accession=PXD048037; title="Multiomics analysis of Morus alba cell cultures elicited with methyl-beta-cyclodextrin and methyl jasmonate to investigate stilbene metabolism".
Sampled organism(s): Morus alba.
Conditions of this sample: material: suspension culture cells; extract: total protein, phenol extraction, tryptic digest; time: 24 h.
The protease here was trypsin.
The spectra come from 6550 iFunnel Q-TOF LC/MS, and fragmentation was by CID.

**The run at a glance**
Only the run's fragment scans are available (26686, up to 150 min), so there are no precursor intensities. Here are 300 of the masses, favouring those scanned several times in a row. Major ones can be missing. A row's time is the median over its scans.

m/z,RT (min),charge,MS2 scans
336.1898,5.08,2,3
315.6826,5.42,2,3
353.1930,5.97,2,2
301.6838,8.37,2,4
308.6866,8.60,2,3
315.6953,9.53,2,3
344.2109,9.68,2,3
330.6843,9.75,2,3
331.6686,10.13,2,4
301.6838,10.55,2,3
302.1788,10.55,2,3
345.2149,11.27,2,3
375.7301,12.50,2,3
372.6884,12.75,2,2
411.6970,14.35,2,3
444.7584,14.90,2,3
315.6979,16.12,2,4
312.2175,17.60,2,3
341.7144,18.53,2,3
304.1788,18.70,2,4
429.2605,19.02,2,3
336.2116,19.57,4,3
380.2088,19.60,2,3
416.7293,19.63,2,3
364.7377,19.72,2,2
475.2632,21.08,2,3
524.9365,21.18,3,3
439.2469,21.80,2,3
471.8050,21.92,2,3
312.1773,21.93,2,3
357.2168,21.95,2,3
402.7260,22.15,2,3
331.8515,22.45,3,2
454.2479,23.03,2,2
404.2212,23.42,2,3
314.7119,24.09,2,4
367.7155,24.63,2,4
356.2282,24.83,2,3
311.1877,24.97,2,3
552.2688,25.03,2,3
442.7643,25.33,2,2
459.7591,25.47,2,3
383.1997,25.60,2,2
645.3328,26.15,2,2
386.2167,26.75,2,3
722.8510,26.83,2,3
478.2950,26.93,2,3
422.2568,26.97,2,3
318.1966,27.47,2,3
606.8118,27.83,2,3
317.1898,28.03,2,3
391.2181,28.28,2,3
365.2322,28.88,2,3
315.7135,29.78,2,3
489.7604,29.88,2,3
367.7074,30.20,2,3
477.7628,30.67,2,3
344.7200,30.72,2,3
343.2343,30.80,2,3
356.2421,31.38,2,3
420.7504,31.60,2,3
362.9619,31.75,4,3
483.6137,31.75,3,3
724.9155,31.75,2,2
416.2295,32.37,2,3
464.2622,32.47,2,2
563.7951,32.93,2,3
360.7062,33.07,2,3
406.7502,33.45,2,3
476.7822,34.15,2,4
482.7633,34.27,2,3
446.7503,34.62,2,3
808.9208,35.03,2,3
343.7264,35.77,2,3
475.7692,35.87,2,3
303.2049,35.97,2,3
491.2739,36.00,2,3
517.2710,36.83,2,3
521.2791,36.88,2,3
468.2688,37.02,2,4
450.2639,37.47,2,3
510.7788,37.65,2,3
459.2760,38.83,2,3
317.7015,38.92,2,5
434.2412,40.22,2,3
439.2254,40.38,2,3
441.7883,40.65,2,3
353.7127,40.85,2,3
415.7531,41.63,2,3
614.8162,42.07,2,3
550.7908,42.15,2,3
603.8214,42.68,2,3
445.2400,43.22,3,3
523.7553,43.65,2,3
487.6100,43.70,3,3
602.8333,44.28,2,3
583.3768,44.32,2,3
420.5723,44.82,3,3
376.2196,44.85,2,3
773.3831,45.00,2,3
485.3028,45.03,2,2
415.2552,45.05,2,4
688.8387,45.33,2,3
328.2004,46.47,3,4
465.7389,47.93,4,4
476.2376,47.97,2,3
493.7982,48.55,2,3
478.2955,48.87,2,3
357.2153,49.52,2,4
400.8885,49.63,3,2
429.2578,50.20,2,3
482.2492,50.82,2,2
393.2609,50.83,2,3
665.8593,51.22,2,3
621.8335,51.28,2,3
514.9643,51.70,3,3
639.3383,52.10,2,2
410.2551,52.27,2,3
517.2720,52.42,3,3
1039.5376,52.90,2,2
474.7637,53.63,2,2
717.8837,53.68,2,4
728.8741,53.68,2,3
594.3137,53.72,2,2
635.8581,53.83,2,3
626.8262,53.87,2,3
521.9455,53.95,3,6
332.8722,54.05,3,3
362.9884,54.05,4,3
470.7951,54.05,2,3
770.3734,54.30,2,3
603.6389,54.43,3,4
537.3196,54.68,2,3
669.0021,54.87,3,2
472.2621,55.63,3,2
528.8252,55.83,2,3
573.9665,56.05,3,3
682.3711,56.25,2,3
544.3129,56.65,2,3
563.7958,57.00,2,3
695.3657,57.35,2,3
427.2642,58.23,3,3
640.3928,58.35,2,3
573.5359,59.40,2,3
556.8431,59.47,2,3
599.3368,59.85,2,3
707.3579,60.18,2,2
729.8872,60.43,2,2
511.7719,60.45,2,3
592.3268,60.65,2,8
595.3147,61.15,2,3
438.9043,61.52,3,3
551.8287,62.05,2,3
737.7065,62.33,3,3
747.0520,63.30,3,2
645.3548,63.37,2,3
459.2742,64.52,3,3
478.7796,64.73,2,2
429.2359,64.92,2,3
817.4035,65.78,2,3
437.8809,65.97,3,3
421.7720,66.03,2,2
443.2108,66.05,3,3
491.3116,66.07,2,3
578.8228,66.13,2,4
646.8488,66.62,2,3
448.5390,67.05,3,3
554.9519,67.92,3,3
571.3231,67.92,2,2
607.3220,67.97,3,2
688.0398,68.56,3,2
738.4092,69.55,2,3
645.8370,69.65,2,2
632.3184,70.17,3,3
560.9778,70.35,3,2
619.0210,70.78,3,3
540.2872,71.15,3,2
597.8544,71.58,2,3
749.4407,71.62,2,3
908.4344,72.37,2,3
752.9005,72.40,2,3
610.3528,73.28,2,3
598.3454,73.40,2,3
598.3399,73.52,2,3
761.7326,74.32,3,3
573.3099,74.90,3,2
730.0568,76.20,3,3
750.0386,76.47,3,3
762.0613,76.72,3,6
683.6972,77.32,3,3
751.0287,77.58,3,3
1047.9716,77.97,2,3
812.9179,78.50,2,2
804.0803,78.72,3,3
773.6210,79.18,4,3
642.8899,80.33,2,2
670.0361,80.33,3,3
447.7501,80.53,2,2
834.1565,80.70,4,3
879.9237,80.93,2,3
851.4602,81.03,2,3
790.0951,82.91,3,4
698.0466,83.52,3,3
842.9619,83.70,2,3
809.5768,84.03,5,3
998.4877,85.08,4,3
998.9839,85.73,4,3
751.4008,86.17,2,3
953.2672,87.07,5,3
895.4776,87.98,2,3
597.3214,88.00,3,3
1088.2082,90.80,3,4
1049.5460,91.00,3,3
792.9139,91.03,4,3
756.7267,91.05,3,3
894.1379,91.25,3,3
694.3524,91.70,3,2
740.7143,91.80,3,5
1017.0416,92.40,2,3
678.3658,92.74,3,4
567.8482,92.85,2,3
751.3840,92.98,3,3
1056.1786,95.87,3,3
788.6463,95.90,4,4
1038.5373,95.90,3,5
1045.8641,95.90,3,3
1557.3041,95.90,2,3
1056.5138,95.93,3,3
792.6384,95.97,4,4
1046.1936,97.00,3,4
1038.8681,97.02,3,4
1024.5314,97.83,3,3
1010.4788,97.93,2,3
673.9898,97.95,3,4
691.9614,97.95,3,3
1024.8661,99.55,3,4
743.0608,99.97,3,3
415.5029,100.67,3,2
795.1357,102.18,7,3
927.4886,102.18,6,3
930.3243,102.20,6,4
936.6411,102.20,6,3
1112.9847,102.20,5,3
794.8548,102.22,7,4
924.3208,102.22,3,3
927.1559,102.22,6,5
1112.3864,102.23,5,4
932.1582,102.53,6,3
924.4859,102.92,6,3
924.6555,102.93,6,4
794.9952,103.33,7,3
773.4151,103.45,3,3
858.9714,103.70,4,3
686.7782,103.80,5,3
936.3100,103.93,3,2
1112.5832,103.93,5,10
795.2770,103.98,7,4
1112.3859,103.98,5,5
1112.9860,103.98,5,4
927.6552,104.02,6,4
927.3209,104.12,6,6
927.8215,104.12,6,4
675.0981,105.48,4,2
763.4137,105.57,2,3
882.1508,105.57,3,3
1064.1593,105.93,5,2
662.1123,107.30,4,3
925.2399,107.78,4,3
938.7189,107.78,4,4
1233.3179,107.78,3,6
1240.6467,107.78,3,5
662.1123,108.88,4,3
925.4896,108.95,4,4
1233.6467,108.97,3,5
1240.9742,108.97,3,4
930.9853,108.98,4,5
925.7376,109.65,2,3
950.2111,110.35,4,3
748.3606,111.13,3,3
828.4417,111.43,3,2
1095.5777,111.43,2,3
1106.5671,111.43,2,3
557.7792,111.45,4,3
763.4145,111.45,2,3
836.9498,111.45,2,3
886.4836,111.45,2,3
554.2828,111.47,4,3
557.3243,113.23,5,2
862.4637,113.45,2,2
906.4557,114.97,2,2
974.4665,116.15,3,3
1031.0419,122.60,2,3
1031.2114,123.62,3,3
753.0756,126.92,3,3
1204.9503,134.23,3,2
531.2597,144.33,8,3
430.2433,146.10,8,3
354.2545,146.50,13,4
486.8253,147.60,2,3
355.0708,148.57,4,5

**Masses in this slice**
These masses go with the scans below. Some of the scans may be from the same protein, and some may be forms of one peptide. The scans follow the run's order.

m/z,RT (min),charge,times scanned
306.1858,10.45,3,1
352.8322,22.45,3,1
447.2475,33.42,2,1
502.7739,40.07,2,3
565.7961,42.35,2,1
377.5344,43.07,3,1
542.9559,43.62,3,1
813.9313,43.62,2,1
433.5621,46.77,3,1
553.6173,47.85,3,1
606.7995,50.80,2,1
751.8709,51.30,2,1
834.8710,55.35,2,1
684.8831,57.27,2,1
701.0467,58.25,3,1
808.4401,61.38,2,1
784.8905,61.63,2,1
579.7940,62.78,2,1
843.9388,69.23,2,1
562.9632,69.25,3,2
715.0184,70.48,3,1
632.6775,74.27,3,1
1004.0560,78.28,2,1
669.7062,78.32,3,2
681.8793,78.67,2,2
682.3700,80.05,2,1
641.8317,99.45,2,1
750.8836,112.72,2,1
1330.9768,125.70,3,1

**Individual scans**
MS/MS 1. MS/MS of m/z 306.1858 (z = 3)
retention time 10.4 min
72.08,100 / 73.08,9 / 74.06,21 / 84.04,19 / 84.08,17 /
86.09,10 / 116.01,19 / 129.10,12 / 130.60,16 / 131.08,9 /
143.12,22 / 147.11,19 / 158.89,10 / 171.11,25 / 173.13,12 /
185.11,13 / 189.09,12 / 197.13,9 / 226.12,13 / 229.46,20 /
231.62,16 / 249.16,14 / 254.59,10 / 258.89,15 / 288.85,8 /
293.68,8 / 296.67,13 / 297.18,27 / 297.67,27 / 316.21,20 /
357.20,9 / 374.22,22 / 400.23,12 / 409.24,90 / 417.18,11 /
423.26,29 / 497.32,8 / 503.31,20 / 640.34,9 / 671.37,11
Peptide: VADKGSVLK [0.98]
Source protein: Inosine-5'-monophosphate dehydrogenase (L484_019247, W9RD41, Morus notabilis)
Identified fragments: immonium V (72.08); y8^2 (409.24); b2 (171.11); a2 (143.12); y6^2 (316.21); y5 (503.31); y1 (147.11); immonium K-NH3 (84.08); y2^2 (130.60); y8-H2O^2 (400.23); immonium V 13C (73.08)

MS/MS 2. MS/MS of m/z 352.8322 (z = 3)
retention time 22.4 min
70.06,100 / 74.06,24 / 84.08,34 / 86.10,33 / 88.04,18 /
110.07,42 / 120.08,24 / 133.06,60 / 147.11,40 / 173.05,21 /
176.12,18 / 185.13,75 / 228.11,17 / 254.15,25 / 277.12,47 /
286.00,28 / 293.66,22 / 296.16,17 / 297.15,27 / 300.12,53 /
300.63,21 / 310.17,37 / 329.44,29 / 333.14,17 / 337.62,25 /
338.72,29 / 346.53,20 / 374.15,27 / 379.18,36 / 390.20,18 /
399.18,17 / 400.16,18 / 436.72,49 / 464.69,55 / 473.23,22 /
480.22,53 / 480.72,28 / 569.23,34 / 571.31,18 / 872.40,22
Peptide: PSDFHYYK [0.90]
Source protein: Epidermis-specific secreted glycoprotein EP1 (L484_018658, W9S9U6, Morus notabilis)
Identified fragments: immonium P (70.06); y7^2 (480.22); b3 (300.12); immonium H (110.07); y1 (147.11); y2 (310.17); y5^2 (379.18); immonium K-NH3 (84.08); b6^2 (374.15); immonium F (120.08); y1^2 (74.06); y6 (872.40); y3 (473.23); internal-DFH (400.16); immonium D (88.04)

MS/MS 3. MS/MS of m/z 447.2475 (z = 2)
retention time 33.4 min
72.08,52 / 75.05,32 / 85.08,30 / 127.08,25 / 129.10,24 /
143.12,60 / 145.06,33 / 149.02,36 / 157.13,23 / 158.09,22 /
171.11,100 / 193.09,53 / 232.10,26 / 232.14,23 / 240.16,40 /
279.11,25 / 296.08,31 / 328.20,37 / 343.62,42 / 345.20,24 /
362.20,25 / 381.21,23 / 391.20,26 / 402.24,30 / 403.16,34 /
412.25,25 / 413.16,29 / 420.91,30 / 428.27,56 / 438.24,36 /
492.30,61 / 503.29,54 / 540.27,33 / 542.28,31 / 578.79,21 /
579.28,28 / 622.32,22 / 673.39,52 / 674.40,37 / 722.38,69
Peptide: GYGLTVAGR [0.90]
Source protein: GTP cyclohydrolase II (L484_004130, W9S7K9, Morus notabilis)
Identified fragments: y5 (503.29); y7 (673.39); immonium V (72.08); y7-H2O^2 (328.20); precursor-H2O^2 (438.24); y4 (402.24); b4 (391.20); y1-NH3 (158.09)

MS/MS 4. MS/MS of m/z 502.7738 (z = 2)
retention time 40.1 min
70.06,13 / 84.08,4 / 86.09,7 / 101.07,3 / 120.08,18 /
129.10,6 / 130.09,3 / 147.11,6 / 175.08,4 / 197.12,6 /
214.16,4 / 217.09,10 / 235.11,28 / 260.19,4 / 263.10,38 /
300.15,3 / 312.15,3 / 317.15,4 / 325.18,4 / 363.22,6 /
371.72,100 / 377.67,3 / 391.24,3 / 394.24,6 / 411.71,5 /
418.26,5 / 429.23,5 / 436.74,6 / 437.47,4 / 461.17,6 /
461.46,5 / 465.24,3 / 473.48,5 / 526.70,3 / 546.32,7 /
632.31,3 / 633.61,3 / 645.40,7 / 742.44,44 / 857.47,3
Peptide: FS(fo)PVQGTLK [0.85]
Source protein: Epidermis-specific secreted glycoprotein EP1 (L484_018658, W9S9U6, Morus notabilis)
Identified fragments: y7^2 (371.72); y7 (742.44); b2 (263.10); a2 (235.11); immonium F (120.08); immonium P (70.06); y6 (645.40); immonium L/I (86.09); y5 (546.32); y7-NH3^2 (363.22); y1-H2O (129.10); y1 (147.11); y4 (418.26); y8^2 (429.23); immonium K-NH3 (84.08); y2 (260.19); internal-PVQ (325.18); immonium Q (101.07); internal-S(fo)PV (312.15); y8 (857.47); y1-NH3 (130.09)

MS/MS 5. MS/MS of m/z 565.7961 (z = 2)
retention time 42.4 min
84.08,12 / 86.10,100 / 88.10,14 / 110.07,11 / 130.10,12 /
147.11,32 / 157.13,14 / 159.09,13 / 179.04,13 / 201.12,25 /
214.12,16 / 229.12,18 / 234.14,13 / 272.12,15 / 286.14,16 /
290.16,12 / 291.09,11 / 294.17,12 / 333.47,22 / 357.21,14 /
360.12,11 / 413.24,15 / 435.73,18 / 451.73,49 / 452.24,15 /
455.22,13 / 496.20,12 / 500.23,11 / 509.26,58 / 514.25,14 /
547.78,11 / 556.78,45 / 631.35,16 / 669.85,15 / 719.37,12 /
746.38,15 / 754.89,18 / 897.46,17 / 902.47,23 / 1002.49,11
Peptide: IDGVDHFLSK [0.99]
Source protein: Epidermis-specific secreted glycoprotein EP1 (L484_018658, W9S9U6, Morus notabilis)
Identified fragments: immonium L/I (86.10); y9^2 (509.26); y8^2 (451.73); precursor-H2O^2 (556.78); y1 (147.11); a2 (201.12); y8 (902.47); b2 (229.12); b8 (897.46); b3 (286.14); y5 (631.35); y6 (746.38); internal-DGV (272.12); y2 (234.14); immonium K-NH3 (84.08); b5 (500.23); immonium H (110.07)

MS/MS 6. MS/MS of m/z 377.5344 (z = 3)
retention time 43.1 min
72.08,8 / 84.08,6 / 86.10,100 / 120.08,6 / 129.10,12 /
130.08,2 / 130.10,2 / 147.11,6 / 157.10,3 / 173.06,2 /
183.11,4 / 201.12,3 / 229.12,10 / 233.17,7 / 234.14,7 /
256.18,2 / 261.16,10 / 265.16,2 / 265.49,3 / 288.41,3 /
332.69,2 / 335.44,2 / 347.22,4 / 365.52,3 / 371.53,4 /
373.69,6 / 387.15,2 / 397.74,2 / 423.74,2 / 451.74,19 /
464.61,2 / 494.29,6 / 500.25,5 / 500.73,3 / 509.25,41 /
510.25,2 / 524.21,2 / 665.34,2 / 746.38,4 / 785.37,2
Same neutral mass as scan 5, at another charge. The peaks in common include that scan's b2, y1, y2, y6, y8^2 and y9^2.
Peptide: IDGVDHFLSK [0.99]
Source protein: Epidermis-specific secreted glycoprotein EP1 (L484_018658, W9S9U6, Morus notabilis)
Identified fragments: immonium L/I (86.10); y9^2 (509.25); y8^2 (451.74); y1-H2O (129.10); internal-FL (261.16); b2 (229.12); immonium V (72.08); y2 (234.14); y4 (494.29); immonium F (120.08); y6^2 (373.69); y1 (147.11); immonium K-NH3 (84.08); y9-H2O^2 (500.25); precursor-H2O^3 (371.53); y6 (746.38); y3 (347.22); y9-NH3^2 (500.73); a2 (201.12); y1-NH3 (130.08); internal-DG (173.06); internal-DGVD (387.15)

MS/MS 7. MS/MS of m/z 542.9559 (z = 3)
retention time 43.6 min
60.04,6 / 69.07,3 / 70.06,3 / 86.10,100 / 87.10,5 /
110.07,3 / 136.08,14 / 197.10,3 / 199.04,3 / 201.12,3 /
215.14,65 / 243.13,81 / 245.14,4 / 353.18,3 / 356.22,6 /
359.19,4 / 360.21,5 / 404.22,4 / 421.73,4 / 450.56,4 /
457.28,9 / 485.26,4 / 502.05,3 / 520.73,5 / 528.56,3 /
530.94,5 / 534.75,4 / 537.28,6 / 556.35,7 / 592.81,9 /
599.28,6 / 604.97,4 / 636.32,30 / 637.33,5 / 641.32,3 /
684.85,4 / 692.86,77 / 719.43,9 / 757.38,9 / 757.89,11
Peptide: LELSTGGSYYVGRPK [0.99]
Source protein: Epidermis-specific secreted glycoprotein EP1 (L484_018658, W9S9U6, Morus notabilis)
Identified fragments: immonium L/I (86.10); b2 (243.13); y13^2 (692.86); a2 (215.14); y12^2 (636.32); immonium Y (136.08); y14^2 13C (757.89); y11^2 (592.81); y4 (457.28); y6 (719.43); y14^2 (757.38); y5 (556.35); precursor-NH3^3 (537.28); b3 (356.22); immonium S (60.04); immonium L/I 13C (87.10); y6^2 (360.21); y8^2 (485.26); internal-LS (201.12); immonium P (70.06)

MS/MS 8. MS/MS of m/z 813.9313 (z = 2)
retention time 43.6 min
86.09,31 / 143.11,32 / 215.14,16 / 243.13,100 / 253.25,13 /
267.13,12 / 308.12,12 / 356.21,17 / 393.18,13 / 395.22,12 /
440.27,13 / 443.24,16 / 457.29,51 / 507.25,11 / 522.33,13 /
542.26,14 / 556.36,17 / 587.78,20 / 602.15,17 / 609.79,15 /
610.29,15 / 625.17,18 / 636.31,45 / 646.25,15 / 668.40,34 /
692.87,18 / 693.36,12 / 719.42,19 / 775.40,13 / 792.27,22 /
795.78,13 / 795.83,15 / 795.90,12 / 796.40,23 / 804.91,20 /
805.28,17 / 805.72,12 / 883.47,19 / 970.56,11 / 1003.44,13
Same neutral mass as scan 7, in a different charge state and at about the same time. The peaks in common include that scan's b2, b3, y4, y5, y6 and y13^2.
Peptide: LELSTGGSYYVGRPK [0.90]
Source protein: Epidermis-specific secreted glycoprotein EP1 (L484_018658, W9S9U6, Morus notabilis)
Identified fragments: b2 (243.13); y4 (457.29); immonium L/I (86.09); precursor-H2O^2 (804.91); y6 (719.42); y13^2 (692.87); b3 (356.21); y5 (556.36); a2 (215.14); internal-GSY (308.12)

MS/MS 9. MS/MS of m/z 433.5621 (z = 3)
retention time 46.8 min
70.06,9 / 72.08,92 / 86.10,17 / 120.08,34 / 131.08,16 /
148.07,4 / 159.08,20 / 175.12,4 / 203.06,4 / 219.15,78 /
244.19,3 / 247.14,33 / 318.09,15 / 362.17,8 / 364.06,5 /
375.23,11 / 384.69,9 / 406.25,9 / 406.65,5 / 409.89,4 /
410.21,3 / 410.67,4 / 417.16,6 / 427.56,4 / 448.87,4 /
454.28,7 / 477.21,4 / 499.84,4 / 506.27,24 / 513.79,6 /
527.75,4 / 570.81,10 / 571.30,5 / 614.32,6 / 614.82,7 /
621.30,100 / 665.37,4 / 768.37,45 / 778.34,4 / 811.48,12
Peptide: none found

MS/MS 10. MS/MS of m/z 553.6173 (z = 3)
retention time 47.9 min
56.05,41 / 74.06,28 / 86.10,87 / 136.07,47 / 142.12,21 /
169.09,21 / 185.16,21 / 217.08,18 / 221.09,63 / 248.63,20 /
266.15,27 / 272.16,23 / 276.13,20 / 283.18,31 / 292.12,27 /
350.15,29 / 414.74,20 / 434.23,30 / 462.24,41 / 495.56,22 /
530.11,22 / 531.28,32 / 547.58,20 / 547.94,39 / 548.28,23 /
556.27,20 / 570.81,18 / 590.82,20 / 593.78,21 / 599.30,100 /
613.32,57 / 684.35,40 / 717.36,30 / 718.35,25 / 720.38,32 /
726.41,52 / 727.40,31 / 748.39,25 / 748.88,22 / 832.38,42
Peptide: RIDVELTDGELENR [0.90]
Source protein: dihydroxy-acid dehydratase (L484_017928, W9R9B5, Morus notabilis)
Identified fragments: immonium L/I (86.10); b5 (613.32); b6 (726.41); y7 (832.38); precursor-NH3^3 (547.94); y4 (531.28); y6 (717.36); immonium T (74.06); y4^2 (266.15); b10-NH3^2 (556.27)

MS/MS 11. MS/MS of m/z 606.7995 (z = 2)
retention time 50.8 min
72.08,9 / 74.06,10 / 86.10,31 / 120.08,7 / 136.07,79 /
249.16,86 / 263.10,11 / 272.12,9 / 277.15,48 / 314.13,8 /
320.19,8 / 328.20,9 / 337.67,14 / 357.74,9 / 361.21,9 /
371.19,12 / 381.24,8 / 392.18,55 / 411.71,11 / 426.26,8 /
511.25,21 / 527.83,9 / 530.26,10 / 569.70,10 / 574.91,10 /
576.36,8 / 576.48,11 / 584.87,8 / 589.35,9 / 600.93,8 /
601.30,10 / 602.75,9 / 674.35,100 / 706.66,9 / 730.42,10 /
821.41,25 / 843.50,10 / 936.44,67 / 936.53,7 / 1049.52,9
Peptide: YIDFPTDSVR [0.80]
Source protein: Inosine-5'-monophosphate dehydrogenase (L484_019247, W9RD41, Morus notabilis), if the peptide is right
Identified fragments: y6 (674.35); a2 (249.16); immonium Y (136.07); y8 (936.44); b3 (392.18); b2 (277.15); immonium L/I (86.10); y7 (821.41); y6^2 (337.67); immonium T (74.06); immonium V (72.08); y9 (1049.52); internal-PTD (314.13); immonium F (120.08)

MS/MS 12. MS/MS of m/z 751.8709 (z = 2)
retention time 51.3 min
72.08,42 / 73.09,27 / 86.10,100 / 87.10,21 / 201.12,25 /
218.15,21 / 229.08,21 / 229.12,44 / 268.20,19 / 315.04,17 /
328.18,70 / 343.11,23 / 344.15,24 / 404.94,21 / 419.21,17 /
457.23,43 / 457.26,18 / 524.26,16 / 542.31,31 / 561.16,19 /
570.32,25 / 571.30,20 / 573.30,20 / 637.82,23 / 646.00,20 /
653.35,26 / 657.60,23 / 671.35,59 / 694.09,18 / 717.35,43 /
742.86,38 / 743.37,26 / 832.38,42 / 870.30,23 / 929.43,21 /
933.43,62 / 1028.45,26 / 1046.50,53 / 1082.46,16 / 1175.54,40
Compared with scan 10, the neutral mass is about 156.10 Da lighter. The peaks in common include scan 10's y6 and y7. Moved by the same mass: that scan's b5 to 457.23 (b4 here).
Peptide: IDVELTDGELENR [0.99]
Source protein: dihydroxy-acid dehydratase (L484_017928, W9R9B5, Morus notabilis)
Identified fragments: immonium L/I (86.10); b3 (328.18); y8 (933.43); b6 (671.35); y9 (1046.50); b2 (229.12); b4 (457.23); y6 (717.35); y7 (832.38); immonium V (72.08); y10 (1175.54); precursor-H2O^2 (742.86); b6-H2O (653.35); b5 (570.32); a2 (201.12); internal-DVE (344.15); y11^2 (637.82)

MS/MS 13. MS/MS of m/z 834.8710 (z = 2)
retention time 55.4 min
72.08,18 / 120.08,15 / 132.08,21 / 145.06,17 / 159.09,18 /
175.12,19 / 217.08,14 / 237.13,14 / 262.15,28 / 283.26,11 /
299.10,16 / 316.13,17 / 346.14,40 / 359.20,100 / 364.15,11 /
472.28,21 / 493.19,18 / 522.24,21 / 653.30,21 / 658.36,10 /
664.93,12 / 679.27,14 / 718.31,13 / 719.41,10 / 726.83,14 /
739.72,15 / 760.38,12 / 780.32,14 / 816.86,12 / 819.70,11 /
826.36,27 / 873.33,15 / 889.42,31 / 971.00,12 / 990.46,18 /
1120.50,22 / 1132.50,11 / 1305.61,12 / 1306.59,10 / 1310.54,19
Peptide: ESFWETEC(cam)QLPSR [0.99]
Source protein: Epidermis-specific secreted glycoprotein EP1 (L484_018658, W9S9U6, Morus notabilis)
Identified fragments: y3 (359.20); b3-H2O (346.14); y7 (889.42); y2 (262.15); precursor-NH3^2 (826.36); y10^2 (653.30); y4 (472.28); y1 (175.12); b10 (1310.54); immonium W (159.09); y8 (990.46); internal-WE (316.13); immonium F (120.08); y11^2 (726.83); b5 (679.27); b6 (780.32); y11-NH3^2 (718.31); y6 (760.38); y10 (1305.61); b3 (364.15)

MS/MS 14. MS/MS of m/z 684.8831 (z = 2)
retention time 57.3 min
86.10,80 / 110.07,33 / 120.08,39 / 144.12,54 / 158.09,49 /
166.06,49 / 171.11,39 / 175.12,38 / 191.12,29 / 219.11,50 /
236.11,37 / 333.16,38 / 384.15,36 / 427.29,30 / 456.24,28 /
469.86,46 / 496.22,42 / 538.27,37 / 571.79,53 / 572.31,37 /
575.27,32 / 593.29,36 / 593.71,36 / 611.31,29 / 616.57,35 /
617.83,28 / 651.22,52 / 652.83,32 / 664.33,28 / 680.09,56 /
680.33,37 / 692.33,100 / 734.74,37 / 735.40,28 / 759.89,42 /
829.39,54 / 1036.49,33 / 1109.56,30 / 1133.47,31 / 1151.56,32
Peptide: LIVTIHPSFGER [0.90]
Source protein: Cysteine synthase (L484_012393, W9QLN4, Morus notabilis)
Identified fragments: y6 (692.33); immonium L/I (86.10); y7 (829.39); y10^2 (571.79); immonium F (120.08); y1 (175.12); immonium H (110.07); b4 (427.29)

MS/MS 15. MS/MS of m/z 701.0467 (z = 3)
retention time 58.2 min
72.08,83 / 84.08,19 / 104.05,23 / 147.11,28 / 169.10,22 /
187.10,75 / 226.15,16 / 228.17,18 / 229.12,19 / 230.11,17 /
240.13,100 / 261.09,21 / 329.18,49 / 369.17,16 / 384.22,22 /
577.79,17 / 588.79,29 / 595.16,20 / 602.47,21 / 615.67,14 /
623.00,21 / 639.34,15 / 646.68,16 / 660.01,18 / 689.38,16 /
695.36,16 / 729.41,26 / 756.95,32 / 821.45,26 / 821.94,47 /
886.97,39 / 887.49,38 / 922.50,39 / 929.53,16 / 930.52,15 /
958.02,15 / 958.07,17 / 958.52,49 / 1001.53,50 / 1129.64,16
Peptide: VSAAMENGVLTVTVPKEEVK [0.90]
Source protein: SHSP domain-containing protein (L484_006034, W9QP55, Morus notabilis)
Identified fragments: b3-H2O (240.13); immonium V (72.08); y19^2 (1001.53); b4 (329.18); y17^2 (922.50); y16^2 (886.97); y6 (729.41); y15^2 (821.45); immonium M (104.05); b2-H2O (169.10); internal-ME (261.09); immonium K-NH3 (84.08); y2-H2O (228.17); internal-SAA (230.11); precursor-NH3^3 (695.36); y8 (929.53); y10 (1129.64); y18^2 (958.02)

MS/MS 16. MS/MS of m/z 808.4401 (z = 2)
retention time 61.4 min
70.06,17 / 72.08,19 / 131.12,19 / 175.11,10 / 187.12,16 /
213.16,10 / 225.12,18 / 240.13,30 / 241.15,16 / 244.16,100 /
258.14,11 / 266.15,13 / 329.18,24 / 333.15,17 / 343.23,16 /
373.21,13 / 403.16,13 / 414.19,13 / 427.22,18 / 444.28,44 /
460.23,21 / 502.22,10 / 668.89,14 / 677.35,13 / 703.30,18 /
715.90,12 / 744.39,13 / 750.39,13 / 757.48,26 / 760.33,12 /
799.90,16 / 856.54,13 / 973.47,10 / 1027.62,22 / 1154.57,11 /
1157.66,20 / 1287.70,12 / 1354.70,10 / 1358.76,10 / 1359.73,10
Relative to scan 15, this peptide measures about 485.25 Da lighter. Recurring here: scan 15's b4. Moved by the same mass: that scan's y6 to 244.16 (y2 here), y8 to 444.28 (y4 here).
Peptide: VSAAMENGVLTVTVPK [0.99]
Source protein: SHSP domain-containing protein (L484_006034, W9QP55, Morus notabilis)
Identified fragments: y2 (244.16); y4 (444.28); b3-H2O (240.13); y7 (757.48); b4 (329.18); y10 (1027.62); b5 (460.23); immonium V (72.08); b7 (703.30); immonium P (70.06); y3 (343.23); y15-NH3^2 (750.39); y8 (856.54); b8 (760.33); y12 (1287.70); b3 (258.14); b12-H2O (1154.57); b14-H2O (1354.70)

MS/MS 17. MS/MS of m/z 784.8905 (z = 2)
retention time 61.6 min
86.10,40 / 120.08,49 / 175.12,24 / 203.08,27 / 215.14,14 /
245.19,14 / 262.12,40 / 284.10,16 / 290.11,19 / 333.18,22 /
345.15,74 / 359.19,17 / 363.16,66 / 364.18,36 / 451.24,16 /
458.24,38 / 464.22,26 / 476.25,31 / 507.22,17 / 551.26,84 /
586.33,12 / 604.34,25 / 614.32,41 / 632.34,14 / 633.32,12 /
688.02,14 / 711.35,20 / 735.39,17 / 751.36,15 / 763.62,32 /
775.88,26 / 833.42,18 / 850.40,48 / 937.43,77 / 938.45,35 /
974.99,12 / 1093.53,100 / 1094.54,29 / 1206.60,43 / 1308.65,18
Peptide: FNTIGVSDAISMGTR [0.99]
Source protein: dihydroxy-acid dehydratase (L484_017928, W9R9B5, Morus notabilis)
Identified fragments: y11 (1093.53); y5 (551.26); y9 (937.43); b3-H2O (345.15); b3 (363.16); immonium F (120.08); y8 (850.40); y12 (1206.60); b6-H2O (614.32); immonium L/I (86.10); b2 (262.12); b4-H2O (458.24); b4 (476.25); precursor-H2O^2 (775.88); y4 (464.22); a6 (604.34); y1 (175.12); y3 (333.18); y14^2 (711.35); y7-H2O^2 (359.19); y7 (735.39); b6 (632.34)

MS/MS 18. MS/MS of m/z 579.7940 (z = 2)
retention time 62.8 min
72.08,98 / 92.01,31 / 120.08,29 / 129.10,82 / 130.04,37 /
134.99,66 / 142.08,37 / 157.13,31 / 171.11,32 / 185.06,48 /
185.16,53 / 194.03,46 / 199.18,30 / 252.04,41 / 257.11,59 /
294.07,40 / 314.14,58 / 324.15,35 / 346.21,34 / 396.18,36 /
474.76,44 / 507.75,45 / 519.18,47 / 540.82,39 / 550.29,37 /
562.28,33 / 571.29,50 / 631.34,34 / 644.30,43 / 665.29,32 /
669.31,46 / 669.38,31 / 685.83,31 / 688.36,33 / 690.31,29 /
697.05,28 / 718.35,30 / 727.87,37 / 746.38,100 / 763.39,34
Peptide: (fo)-IDGVDHFLSK [0.25]
Source protein: Epidermis-specific secreted glycoprotein EP1 (L484_018658, W9S9U6, Morus notabilis), if the peptide is right
Identified fragments: y6 (746.38); immonium V (72.08); y1-H2O (129.10); b2 (257.11); b3 (314.14); precursor-NH3^2 (571.29); b6 (665.29); immonium F (120.08)

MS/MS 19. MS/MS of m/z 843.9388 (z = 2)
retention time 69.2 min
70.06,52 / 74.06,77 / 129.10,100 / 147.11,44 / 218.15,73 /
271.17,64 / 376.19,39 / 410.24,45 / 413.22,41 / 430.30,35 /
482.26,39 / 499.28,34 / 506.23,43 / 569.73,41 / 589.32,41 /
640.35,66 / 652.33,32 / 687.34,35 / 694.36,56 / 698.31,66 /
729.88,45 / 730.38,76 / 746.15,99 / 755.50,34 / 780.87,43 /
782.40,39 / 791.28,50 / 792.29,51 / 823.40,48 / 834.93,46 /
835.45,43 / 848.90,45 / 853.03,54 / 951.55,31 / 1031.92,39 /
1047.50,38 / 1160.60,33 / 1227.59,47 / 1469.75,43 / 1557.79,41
Peptide: LDAGGILSHSFELEAK [0.99]
Source protein: Translocon-associated protein subunit beta (L484_008714, W9R8U7, Morus notabilis)
Identified fragments: y1-H2O (129.10); y14^2 13C (730.38); y2 (218.15); b7 (640.35); y13^2 (694.36); y7 (823.40); b12 (1227.59); precursor-H2O^2 (834.93); y14^2 (729.88); y1 (147.11); b14 (1469.75); y5 (589.32); y9 (1047.50); y10 (1160.60)

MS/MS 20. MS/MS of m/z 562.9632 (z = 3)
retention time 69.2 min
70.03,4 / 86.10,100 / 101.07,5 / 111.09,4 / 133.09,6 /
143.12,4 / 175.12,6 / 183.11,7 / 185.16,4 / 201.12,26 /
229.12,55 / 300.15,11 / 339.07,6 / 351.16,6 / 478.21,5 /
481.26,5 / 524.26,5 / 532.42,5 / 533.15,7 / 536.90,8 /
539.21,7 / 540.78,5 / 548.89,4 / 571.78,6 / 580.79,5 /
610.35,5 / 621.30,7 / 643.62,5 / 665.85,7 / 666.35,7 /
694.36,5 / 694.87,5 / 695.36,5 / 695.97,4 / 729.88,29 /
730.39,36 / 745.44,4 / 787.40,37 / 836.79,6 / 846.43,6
Peptide: LDAGGILSHSFELEAK [0.90]
Source protein: Translocon-associated protein subunit beta (L484_008714, W9R8U7, Morus notabilis)
Identified fragments: immonium L/I (86.10); b2 (229.12); y15^2 (787.40); y14^2 13C (730.39); y14^2 (729.88); a2 (201.12); b3 (300.15); y12^2 13C (666.35); y12^2 (665.85); y10-H2O^2 (571.78); b9-H2O (846.43); y9^2 (524.26); b11-H2O^2 (540.78); y13^2 (694.36); y10^2 (580.79)

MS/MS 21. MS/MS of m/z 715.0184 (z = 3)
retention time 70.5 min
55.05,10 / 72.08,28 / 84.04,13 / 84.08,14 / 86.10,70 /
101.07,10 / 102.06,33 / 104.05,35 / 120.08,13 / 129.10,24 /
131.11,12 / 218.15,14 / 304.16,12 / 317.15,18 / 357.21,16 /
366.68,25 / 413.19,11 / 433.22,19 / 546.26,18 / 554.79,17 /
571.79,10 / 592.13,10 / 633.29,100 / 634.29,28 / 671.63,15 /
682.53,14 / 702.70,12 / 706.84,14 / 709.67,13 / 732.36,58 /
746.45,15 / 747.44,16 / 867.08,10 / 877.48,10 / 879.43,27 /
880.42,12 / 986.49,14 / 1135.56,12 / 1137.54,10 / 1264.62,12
Peptide: IKDYLLMEEEFVSNQER [0.98]
Source protein: 26S proteasome regulatory subunit 4-B-like protein (L484_015161, W9SS15, Morus notabilis)
Identified fragments: y5 (633.29); immonium L/I (86.10); y6 (732.36); immonium M (104.05); immonium E (102.06); immonium V (72.08); y7 (879.43); y6^2 (366.68); y5^2 (317.15); y4 (546.26); b3 (357.21); b6 (746.45); immonium K-NH3 (84.08); immonium E-H2O (84.04); immonium F (120.08); b9 (1135.56); y2 (304.16); b10 (1264.62); b7 (877.48); immonium Q (101.07)

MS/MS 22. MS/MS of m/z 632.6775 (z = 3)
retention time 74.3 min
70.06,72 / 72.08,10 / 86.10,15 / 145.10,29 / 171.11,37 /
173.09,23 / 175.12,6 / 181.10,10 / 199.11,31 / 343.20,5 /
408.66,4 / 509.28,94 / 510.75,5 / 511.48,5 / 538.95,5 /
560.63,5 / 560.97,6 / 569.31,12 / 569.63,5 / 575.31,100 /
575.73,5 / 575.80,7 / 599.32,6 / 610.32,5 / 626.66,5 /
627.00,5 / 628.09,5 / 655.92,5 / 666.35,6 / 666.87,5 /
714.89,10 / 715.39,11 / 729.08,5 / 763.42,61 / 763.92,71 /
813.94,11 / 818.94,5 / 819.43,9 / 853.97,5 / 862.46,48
Peptide: TAPTPPIGLWDRFPTAR [0.90]
Source protein: SHSP domain-containing protein (L484_027612, W9RCI5, Morus notabilis)
Identified fragments: y15^3 (575.31); immonium P (70.06); y13^2 13C (763.92); y13^2 (763.42); y7 (862.46); a2 (145.10); b2 (173.09); immonium L/I (86.10); y14^2 (813.94); y12^2 13C (715.39); y12^2 (714.89); y11^2 (666.35); y1 (175.12); precursor-H2O^3 (626.66); precursor-NH3^3 (627.00)

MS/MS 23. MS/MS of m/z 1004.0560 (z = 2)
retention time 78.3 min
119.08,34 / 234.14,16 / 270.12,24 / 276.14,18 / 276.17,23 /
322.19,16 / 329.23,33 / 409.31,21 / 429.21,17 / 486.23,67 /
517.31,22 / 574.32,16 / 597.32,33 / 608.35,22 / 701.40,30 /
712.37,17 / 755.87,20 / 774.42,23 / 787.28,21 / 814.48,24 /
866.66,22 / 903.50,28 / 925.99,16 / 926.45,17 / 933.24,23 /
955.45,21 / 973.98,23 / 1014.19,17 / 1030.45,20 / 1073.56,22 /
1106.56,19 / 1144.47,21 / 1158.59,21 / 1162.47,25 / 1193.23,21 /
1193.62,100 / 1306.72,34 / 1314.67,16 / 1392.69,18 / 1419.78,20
Peptide: GVVGFQLLPNGNIVLHDSK [0.90]
Source protein: Epidermis-specific secreted glycoprotein EP1 (L484_018658, W9S9U6, Morus notabilis)
Identified fragments: y11 (1193.62); y4 (486.23); y12 (1306.72); y11^2 (597.32); b7 (701.40); b8 (814.48); y14^2 (774.42); y13 (1419.78)

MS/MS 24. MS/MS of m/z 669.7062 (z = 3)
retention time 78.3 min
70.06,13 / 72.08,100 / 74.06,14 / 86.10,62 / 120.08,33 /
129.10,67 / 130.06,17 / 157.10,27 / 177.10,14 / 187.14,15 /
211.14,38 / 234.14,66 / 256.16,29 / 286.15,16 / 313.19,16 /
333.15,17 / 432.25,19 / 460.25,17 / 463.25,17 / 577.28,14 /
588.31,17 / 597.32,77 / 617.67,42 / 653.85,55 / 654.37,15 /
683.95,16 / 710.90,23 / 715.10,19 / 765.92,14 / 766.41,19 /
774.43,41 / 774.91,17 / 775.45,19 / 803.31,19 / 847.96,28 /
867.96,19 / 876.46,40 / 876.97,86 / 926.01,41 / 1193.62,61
The same neutral mass as scan 23, at another charge and at about the same time. Shared peaks include that scan's y11, y11^2 and y14^2.
Peptide: GVVGFQLLPNGNIVLHDSK [0.99]
Source protein: Epidermis-specific secreted glycoprotein EP1 (L484_018658, W9S9U6, Morus notabilis)
Identified fragments: immonium V (72.08); y11^2 (597.32); a2 (129.10); y2 (234.14); immonium L/I (86.10); y11 (1193.62); y12^2 (653.85); y17^3 (617.67); y17^2 (926.01); y14^2 (774.43); y16^2 (876.46); internal-LP (211.14); immonium F (120.08); b3 (256.16); y15^2 (847.96); b2 (157.10); y16-NH3^2 (867.96); b5 (460.25); internal-GFQ (333.15); b6 (588.31); b4 (313.19); y1^2 (74.06); y14-NH3^2 (765.92); immonium P (70.06)

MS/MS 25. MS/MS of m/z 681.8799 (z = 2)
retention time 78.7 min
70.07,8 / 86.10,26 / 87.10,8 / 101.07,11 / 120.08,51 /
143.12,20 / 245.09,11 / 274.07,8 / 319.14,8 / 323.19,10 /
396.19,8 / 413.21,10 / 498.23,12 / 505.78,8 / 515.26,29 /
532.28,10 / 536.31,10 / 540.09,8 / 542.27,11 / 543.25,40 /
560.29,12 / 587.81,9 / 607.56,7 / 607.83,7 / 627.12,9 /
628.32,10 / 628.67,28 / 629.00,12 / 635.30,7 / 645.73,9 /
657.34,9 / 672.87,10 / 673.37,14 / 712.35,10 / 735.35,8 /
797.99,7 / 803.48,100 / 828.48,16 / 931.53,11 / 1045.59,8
Peptide: GLFNGAPAVITFR [0.90]
Source protein: Translocon-associated protein subunit beta (L484_008714, W9R8U7, Morus notabilis)
Identified fragments: y7 (803.48); immonium F (120.08); b6-NH3 (543.25); immonium L/I (86.10); a2 (143.12); precursor-NH3^2 (673.37); b6 (560.29); b6-H2O (542.27); y9 (931.53); y4 (536.31); precursor-H2O^2 (672.87); y11-H2O^2 (587.81); b7 (657.34); y10 (1045.59); immonium P (70.07)

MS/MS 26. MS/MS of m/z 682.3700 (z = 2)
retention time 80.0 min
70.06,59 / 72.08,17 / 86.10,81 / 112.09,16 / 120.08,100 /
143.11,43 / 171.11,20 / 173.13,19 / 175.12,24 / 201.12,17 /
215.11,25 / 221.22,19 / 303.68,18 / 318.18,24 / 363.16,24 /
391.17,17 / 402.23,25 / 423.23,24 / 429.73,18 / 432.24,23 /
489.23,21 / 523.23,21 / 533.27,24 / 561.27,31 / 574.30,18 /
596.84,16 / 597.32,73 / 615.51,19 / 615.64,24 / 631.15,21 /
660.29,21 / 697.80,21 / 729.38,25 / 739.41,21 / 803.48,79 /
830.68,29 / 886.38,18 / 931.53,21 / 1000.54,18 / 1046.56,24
Relative to scan 25, this peptide measures about 0.98 Da heavier. The peaks in common include that scan's y7 and y9. Shifted by that mass: that scan's b6 to 561.27, y10 to 1046.56.
Peptide: GLFN(deam)GAPAVITFR [0.70]
Source protein: Translocon-associated protein subunit beta (L484_008714, W9R8U7, Morus notabilis), if the peptide is right
Identified fragments: immonium F (120.08); immonium L/I (86.10); y7 (803.48); y11^2 (597.32); immonium P (70.06); b6 (561.27); y10 (1046.56); b3 (318.18); y9 (931.53); immonium V (72.08); immonium R-NH3 (112.09)

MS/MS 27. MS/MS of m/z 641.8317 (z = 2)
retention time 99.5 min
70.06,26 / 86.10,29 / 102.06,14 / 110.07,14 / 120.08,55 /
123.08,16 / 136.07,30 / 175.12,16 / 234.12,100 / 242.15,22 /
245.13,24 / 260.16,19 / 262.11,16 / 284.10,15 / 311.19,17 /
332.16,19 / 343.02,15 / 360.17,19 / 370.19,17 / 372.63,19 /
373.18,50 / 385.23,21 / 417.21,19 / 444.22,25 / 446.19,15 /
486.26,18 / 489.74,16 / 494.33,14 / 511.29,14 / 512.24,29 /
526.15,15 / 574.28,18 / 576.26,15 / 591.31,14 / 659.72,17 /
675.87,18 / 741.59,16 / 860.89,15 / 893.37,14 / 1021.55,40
Peptide: MLSVFNSPFQL [0.50]
Source protein: Epidermis-specific secreted glycoprotein EP1 (L484_018658, W9S9U6, Morus notabilis), if the peptide is right
Identified fragments: immonium F (120.08); immonium L/I (86.10); immonium P (70.06); b2 (245.13); y2-H2O (242.15); y2 (260.16); b3 (332.16); y5-NH3 (574.28); y5 (591.31)

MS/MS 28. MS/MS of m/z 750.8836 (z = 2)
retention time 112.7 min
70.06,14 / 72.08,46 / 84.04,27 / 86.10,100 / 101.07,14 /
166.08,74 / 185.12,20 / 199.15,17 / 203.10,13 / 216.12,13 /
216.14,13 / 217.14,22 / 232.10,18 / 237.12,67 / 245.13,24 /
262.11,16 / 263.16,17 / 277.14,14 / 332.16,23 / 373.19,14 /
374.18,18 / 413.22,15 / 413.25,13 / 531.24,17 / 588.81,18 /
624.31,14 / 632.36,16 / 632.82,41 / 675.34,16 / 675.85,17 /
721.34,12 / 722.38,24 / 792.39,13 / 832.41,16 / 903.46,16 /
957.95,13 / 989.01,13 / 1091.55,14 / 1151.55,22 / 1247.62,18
Peptide: MLSVFNSPFQLAF [0.99]
Source protein: Epidermis-specific secreted glycoprotein EP1 (L484_018658, W9S9U6, Morus notabilis)
Identified fragments: immonium L/I (86.10); y1 (166.08); y2 (237.12); immonium V (72.08); immonium Q-NH3 (84.04); b2 (245.13); y6 (722.38); b3 (332.16); a2 (217.14); b10 (1151.55); b11-NH3 (1247.62); b4-H2O (413.22); immonium P (70.06); immonium Q (101.07); y7-NH3 (792.39)

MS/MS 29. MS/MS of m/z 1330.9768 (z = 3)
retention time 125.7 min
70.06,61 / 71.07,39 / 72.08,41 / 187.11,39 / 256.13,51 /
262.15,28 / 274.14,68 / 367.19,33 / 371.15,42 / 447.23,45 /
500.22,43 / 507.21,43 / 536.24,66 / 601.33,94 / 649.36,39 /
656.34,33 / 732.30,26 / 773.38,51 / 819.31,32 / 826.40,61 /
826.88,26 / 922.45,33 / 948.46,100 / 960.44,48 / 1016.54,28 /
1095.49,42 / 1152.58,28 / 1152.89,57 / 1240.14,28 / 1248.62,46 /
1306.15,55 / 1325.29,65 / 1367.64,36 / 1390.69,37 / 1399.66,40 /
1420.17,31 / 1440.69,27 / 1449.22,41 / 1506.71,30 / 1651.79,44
Peptide: not identified

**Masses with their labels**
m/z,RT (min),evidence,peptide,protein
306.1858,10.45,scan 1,VADKGSVLK,Inosine-5'-monophosphate dehydrogenase (W9RD41)
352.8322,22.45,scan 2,PSDFHYYK,Epidermis-specific secreted glycoprotein EP1 (W9S9U6)
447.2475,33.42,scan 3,GYGLTVAGR,GTP cyclohydrolase II (W9S7K9)
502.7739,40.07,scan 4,FS(fo)PVQGTLK,Epidermis-specific secreted glycoprotein EP1 (W9S9U6)
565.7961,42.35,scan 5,IDGVDHFLSK,Epidermis-specific secreted glycoprotein EP1 (W9S9U6)
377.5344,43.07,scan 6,IDGVDHFLSK,Epidermis-specific secreted glycoprotein EP1 (W9S9U6)
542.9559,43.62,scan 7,LELSTGGSYYVGRPK,Epidermis-specific secreted glycoprotein EP1 (W9S9U6)
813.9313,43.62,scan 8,LELSTGGSYYVGRPK,Epidermis-specific secreted glycoprotein EP1 (W9S9U6)
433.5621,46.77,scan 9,unknown,-
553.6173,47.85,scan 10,RIDVELTDGELENR,dihydroxy-acid dehydratase (W9R9B5)
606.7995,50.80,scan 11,YIDFPTDSVR (uncertain),"Inosine-5'-monophosphate dehydrogenase (W9RD41), if the peptide is right"
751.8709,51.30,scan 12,IDVELTDGELENR,dihydroxy-acid dehydratase (W9R9B5)
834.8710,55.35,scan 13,ESFWETEC(cam)QLPSR,Epidermis-specific secreted glycoprotein EP1 (W9S9U6)
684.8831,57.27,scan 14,LIVTIHPSFGER,Cysteine synthase (W9QLN4)
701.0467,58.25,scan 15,VSAAMENGVLTVTVPKEEVK,SHSP domain-containing protein (W9QP55)
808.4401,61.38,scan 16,VSAAMENGVLTVTVPK,SHSP domain-containing protein (W9QP55)
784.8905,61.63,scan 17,FNTIGVSDAISMGTR,dihydroxy-acid dehydratase (W9R9B5)
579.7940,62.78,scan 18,(fo)-IDGVDHFLSK (only a guess),"Epidermis-specific secreted glycoprotein EP1 (W9S9U6), if the peptide is right"
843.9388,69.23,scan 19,LDAGGILSHSFELEAK,Translocon-associated protein subunit beta (W9R8U7)
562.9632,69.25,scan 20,LDAGGILSHSFELEAK,Translocon-associated protein subunit beta (W9R8U7)
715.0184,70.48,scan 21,IKDYLLMEEEFVSNQER,26S proteasome regulatory subunit 4-B-like protein (W9SS15)
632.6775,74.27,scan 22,TAPTPPIGLWDRFPTAR,SHSP domain-containing protein (W9RCI5)
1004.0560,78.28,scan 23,GVVGFQLLPNGNIVLHDSK,Epidermis-specific secreted glycoprotein EP1 (W9S9U6)
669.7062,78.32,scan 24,GVVGFQLLPNGNIVLHDSK,Epidermis-specific secreted glycoprotein EP1 (W9S9U6)
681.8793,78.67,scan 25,GLFNGAPAVITFR,Translocon-associated protein subunit beta (W9R8U7)
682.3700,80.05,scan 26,GLFN(deam)GAPAVITFR (uncertain),"Translocon-associated protein subunit beta (W9R8U7), if the peptide is right"
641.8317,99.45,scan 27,MLSVFNSPFQL (only a guess),"Epidermis-specific secreted glycoprotein EP1 (W9S9U6), if the peptide is right"
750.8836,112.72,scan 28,MLSVFNSPFQLAF,Epidermis-specific secreted glycoprotein EP1 (W9S9U6)
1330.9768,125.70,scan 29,unknown,-

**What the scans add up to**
- Scans 2, 4, 5, 6, 7, 8, 13, 23, 24 and 28: 7 peptides of Epidermis-specific secreted glycoprotein EP1 (L484_018658, W9S9U6, Morus notabilis). These scans cover residues 57-69, 135-153, 223-231, 251-265, 305-317 and 355-372 of its 431 residues. Scans 18 and 27 may belong here too.
- Scans 10, 12 and 17: 3 peptides of dihydroxy-acid dehydratase (L484_017928, W9R9B5, Morus notabilis). These scans cover residues 123-137 and 559-572 of its 606 residues.
- Scans 15 and 16: 2 peptides of SHSP domain-containing protein (L484_006034, W9QP55, Morus notabilis). These scans cover residues 133-152 of its 164 residues.
- Scans 19, 20 and 25: 2 peptides of Translocon-associated protein subunit beta (L484_008714, W9R8U7, Morus notabilis). These scans cover residues 93-108 and 111-123 of its 194 residues. Scan 26 may belong here too.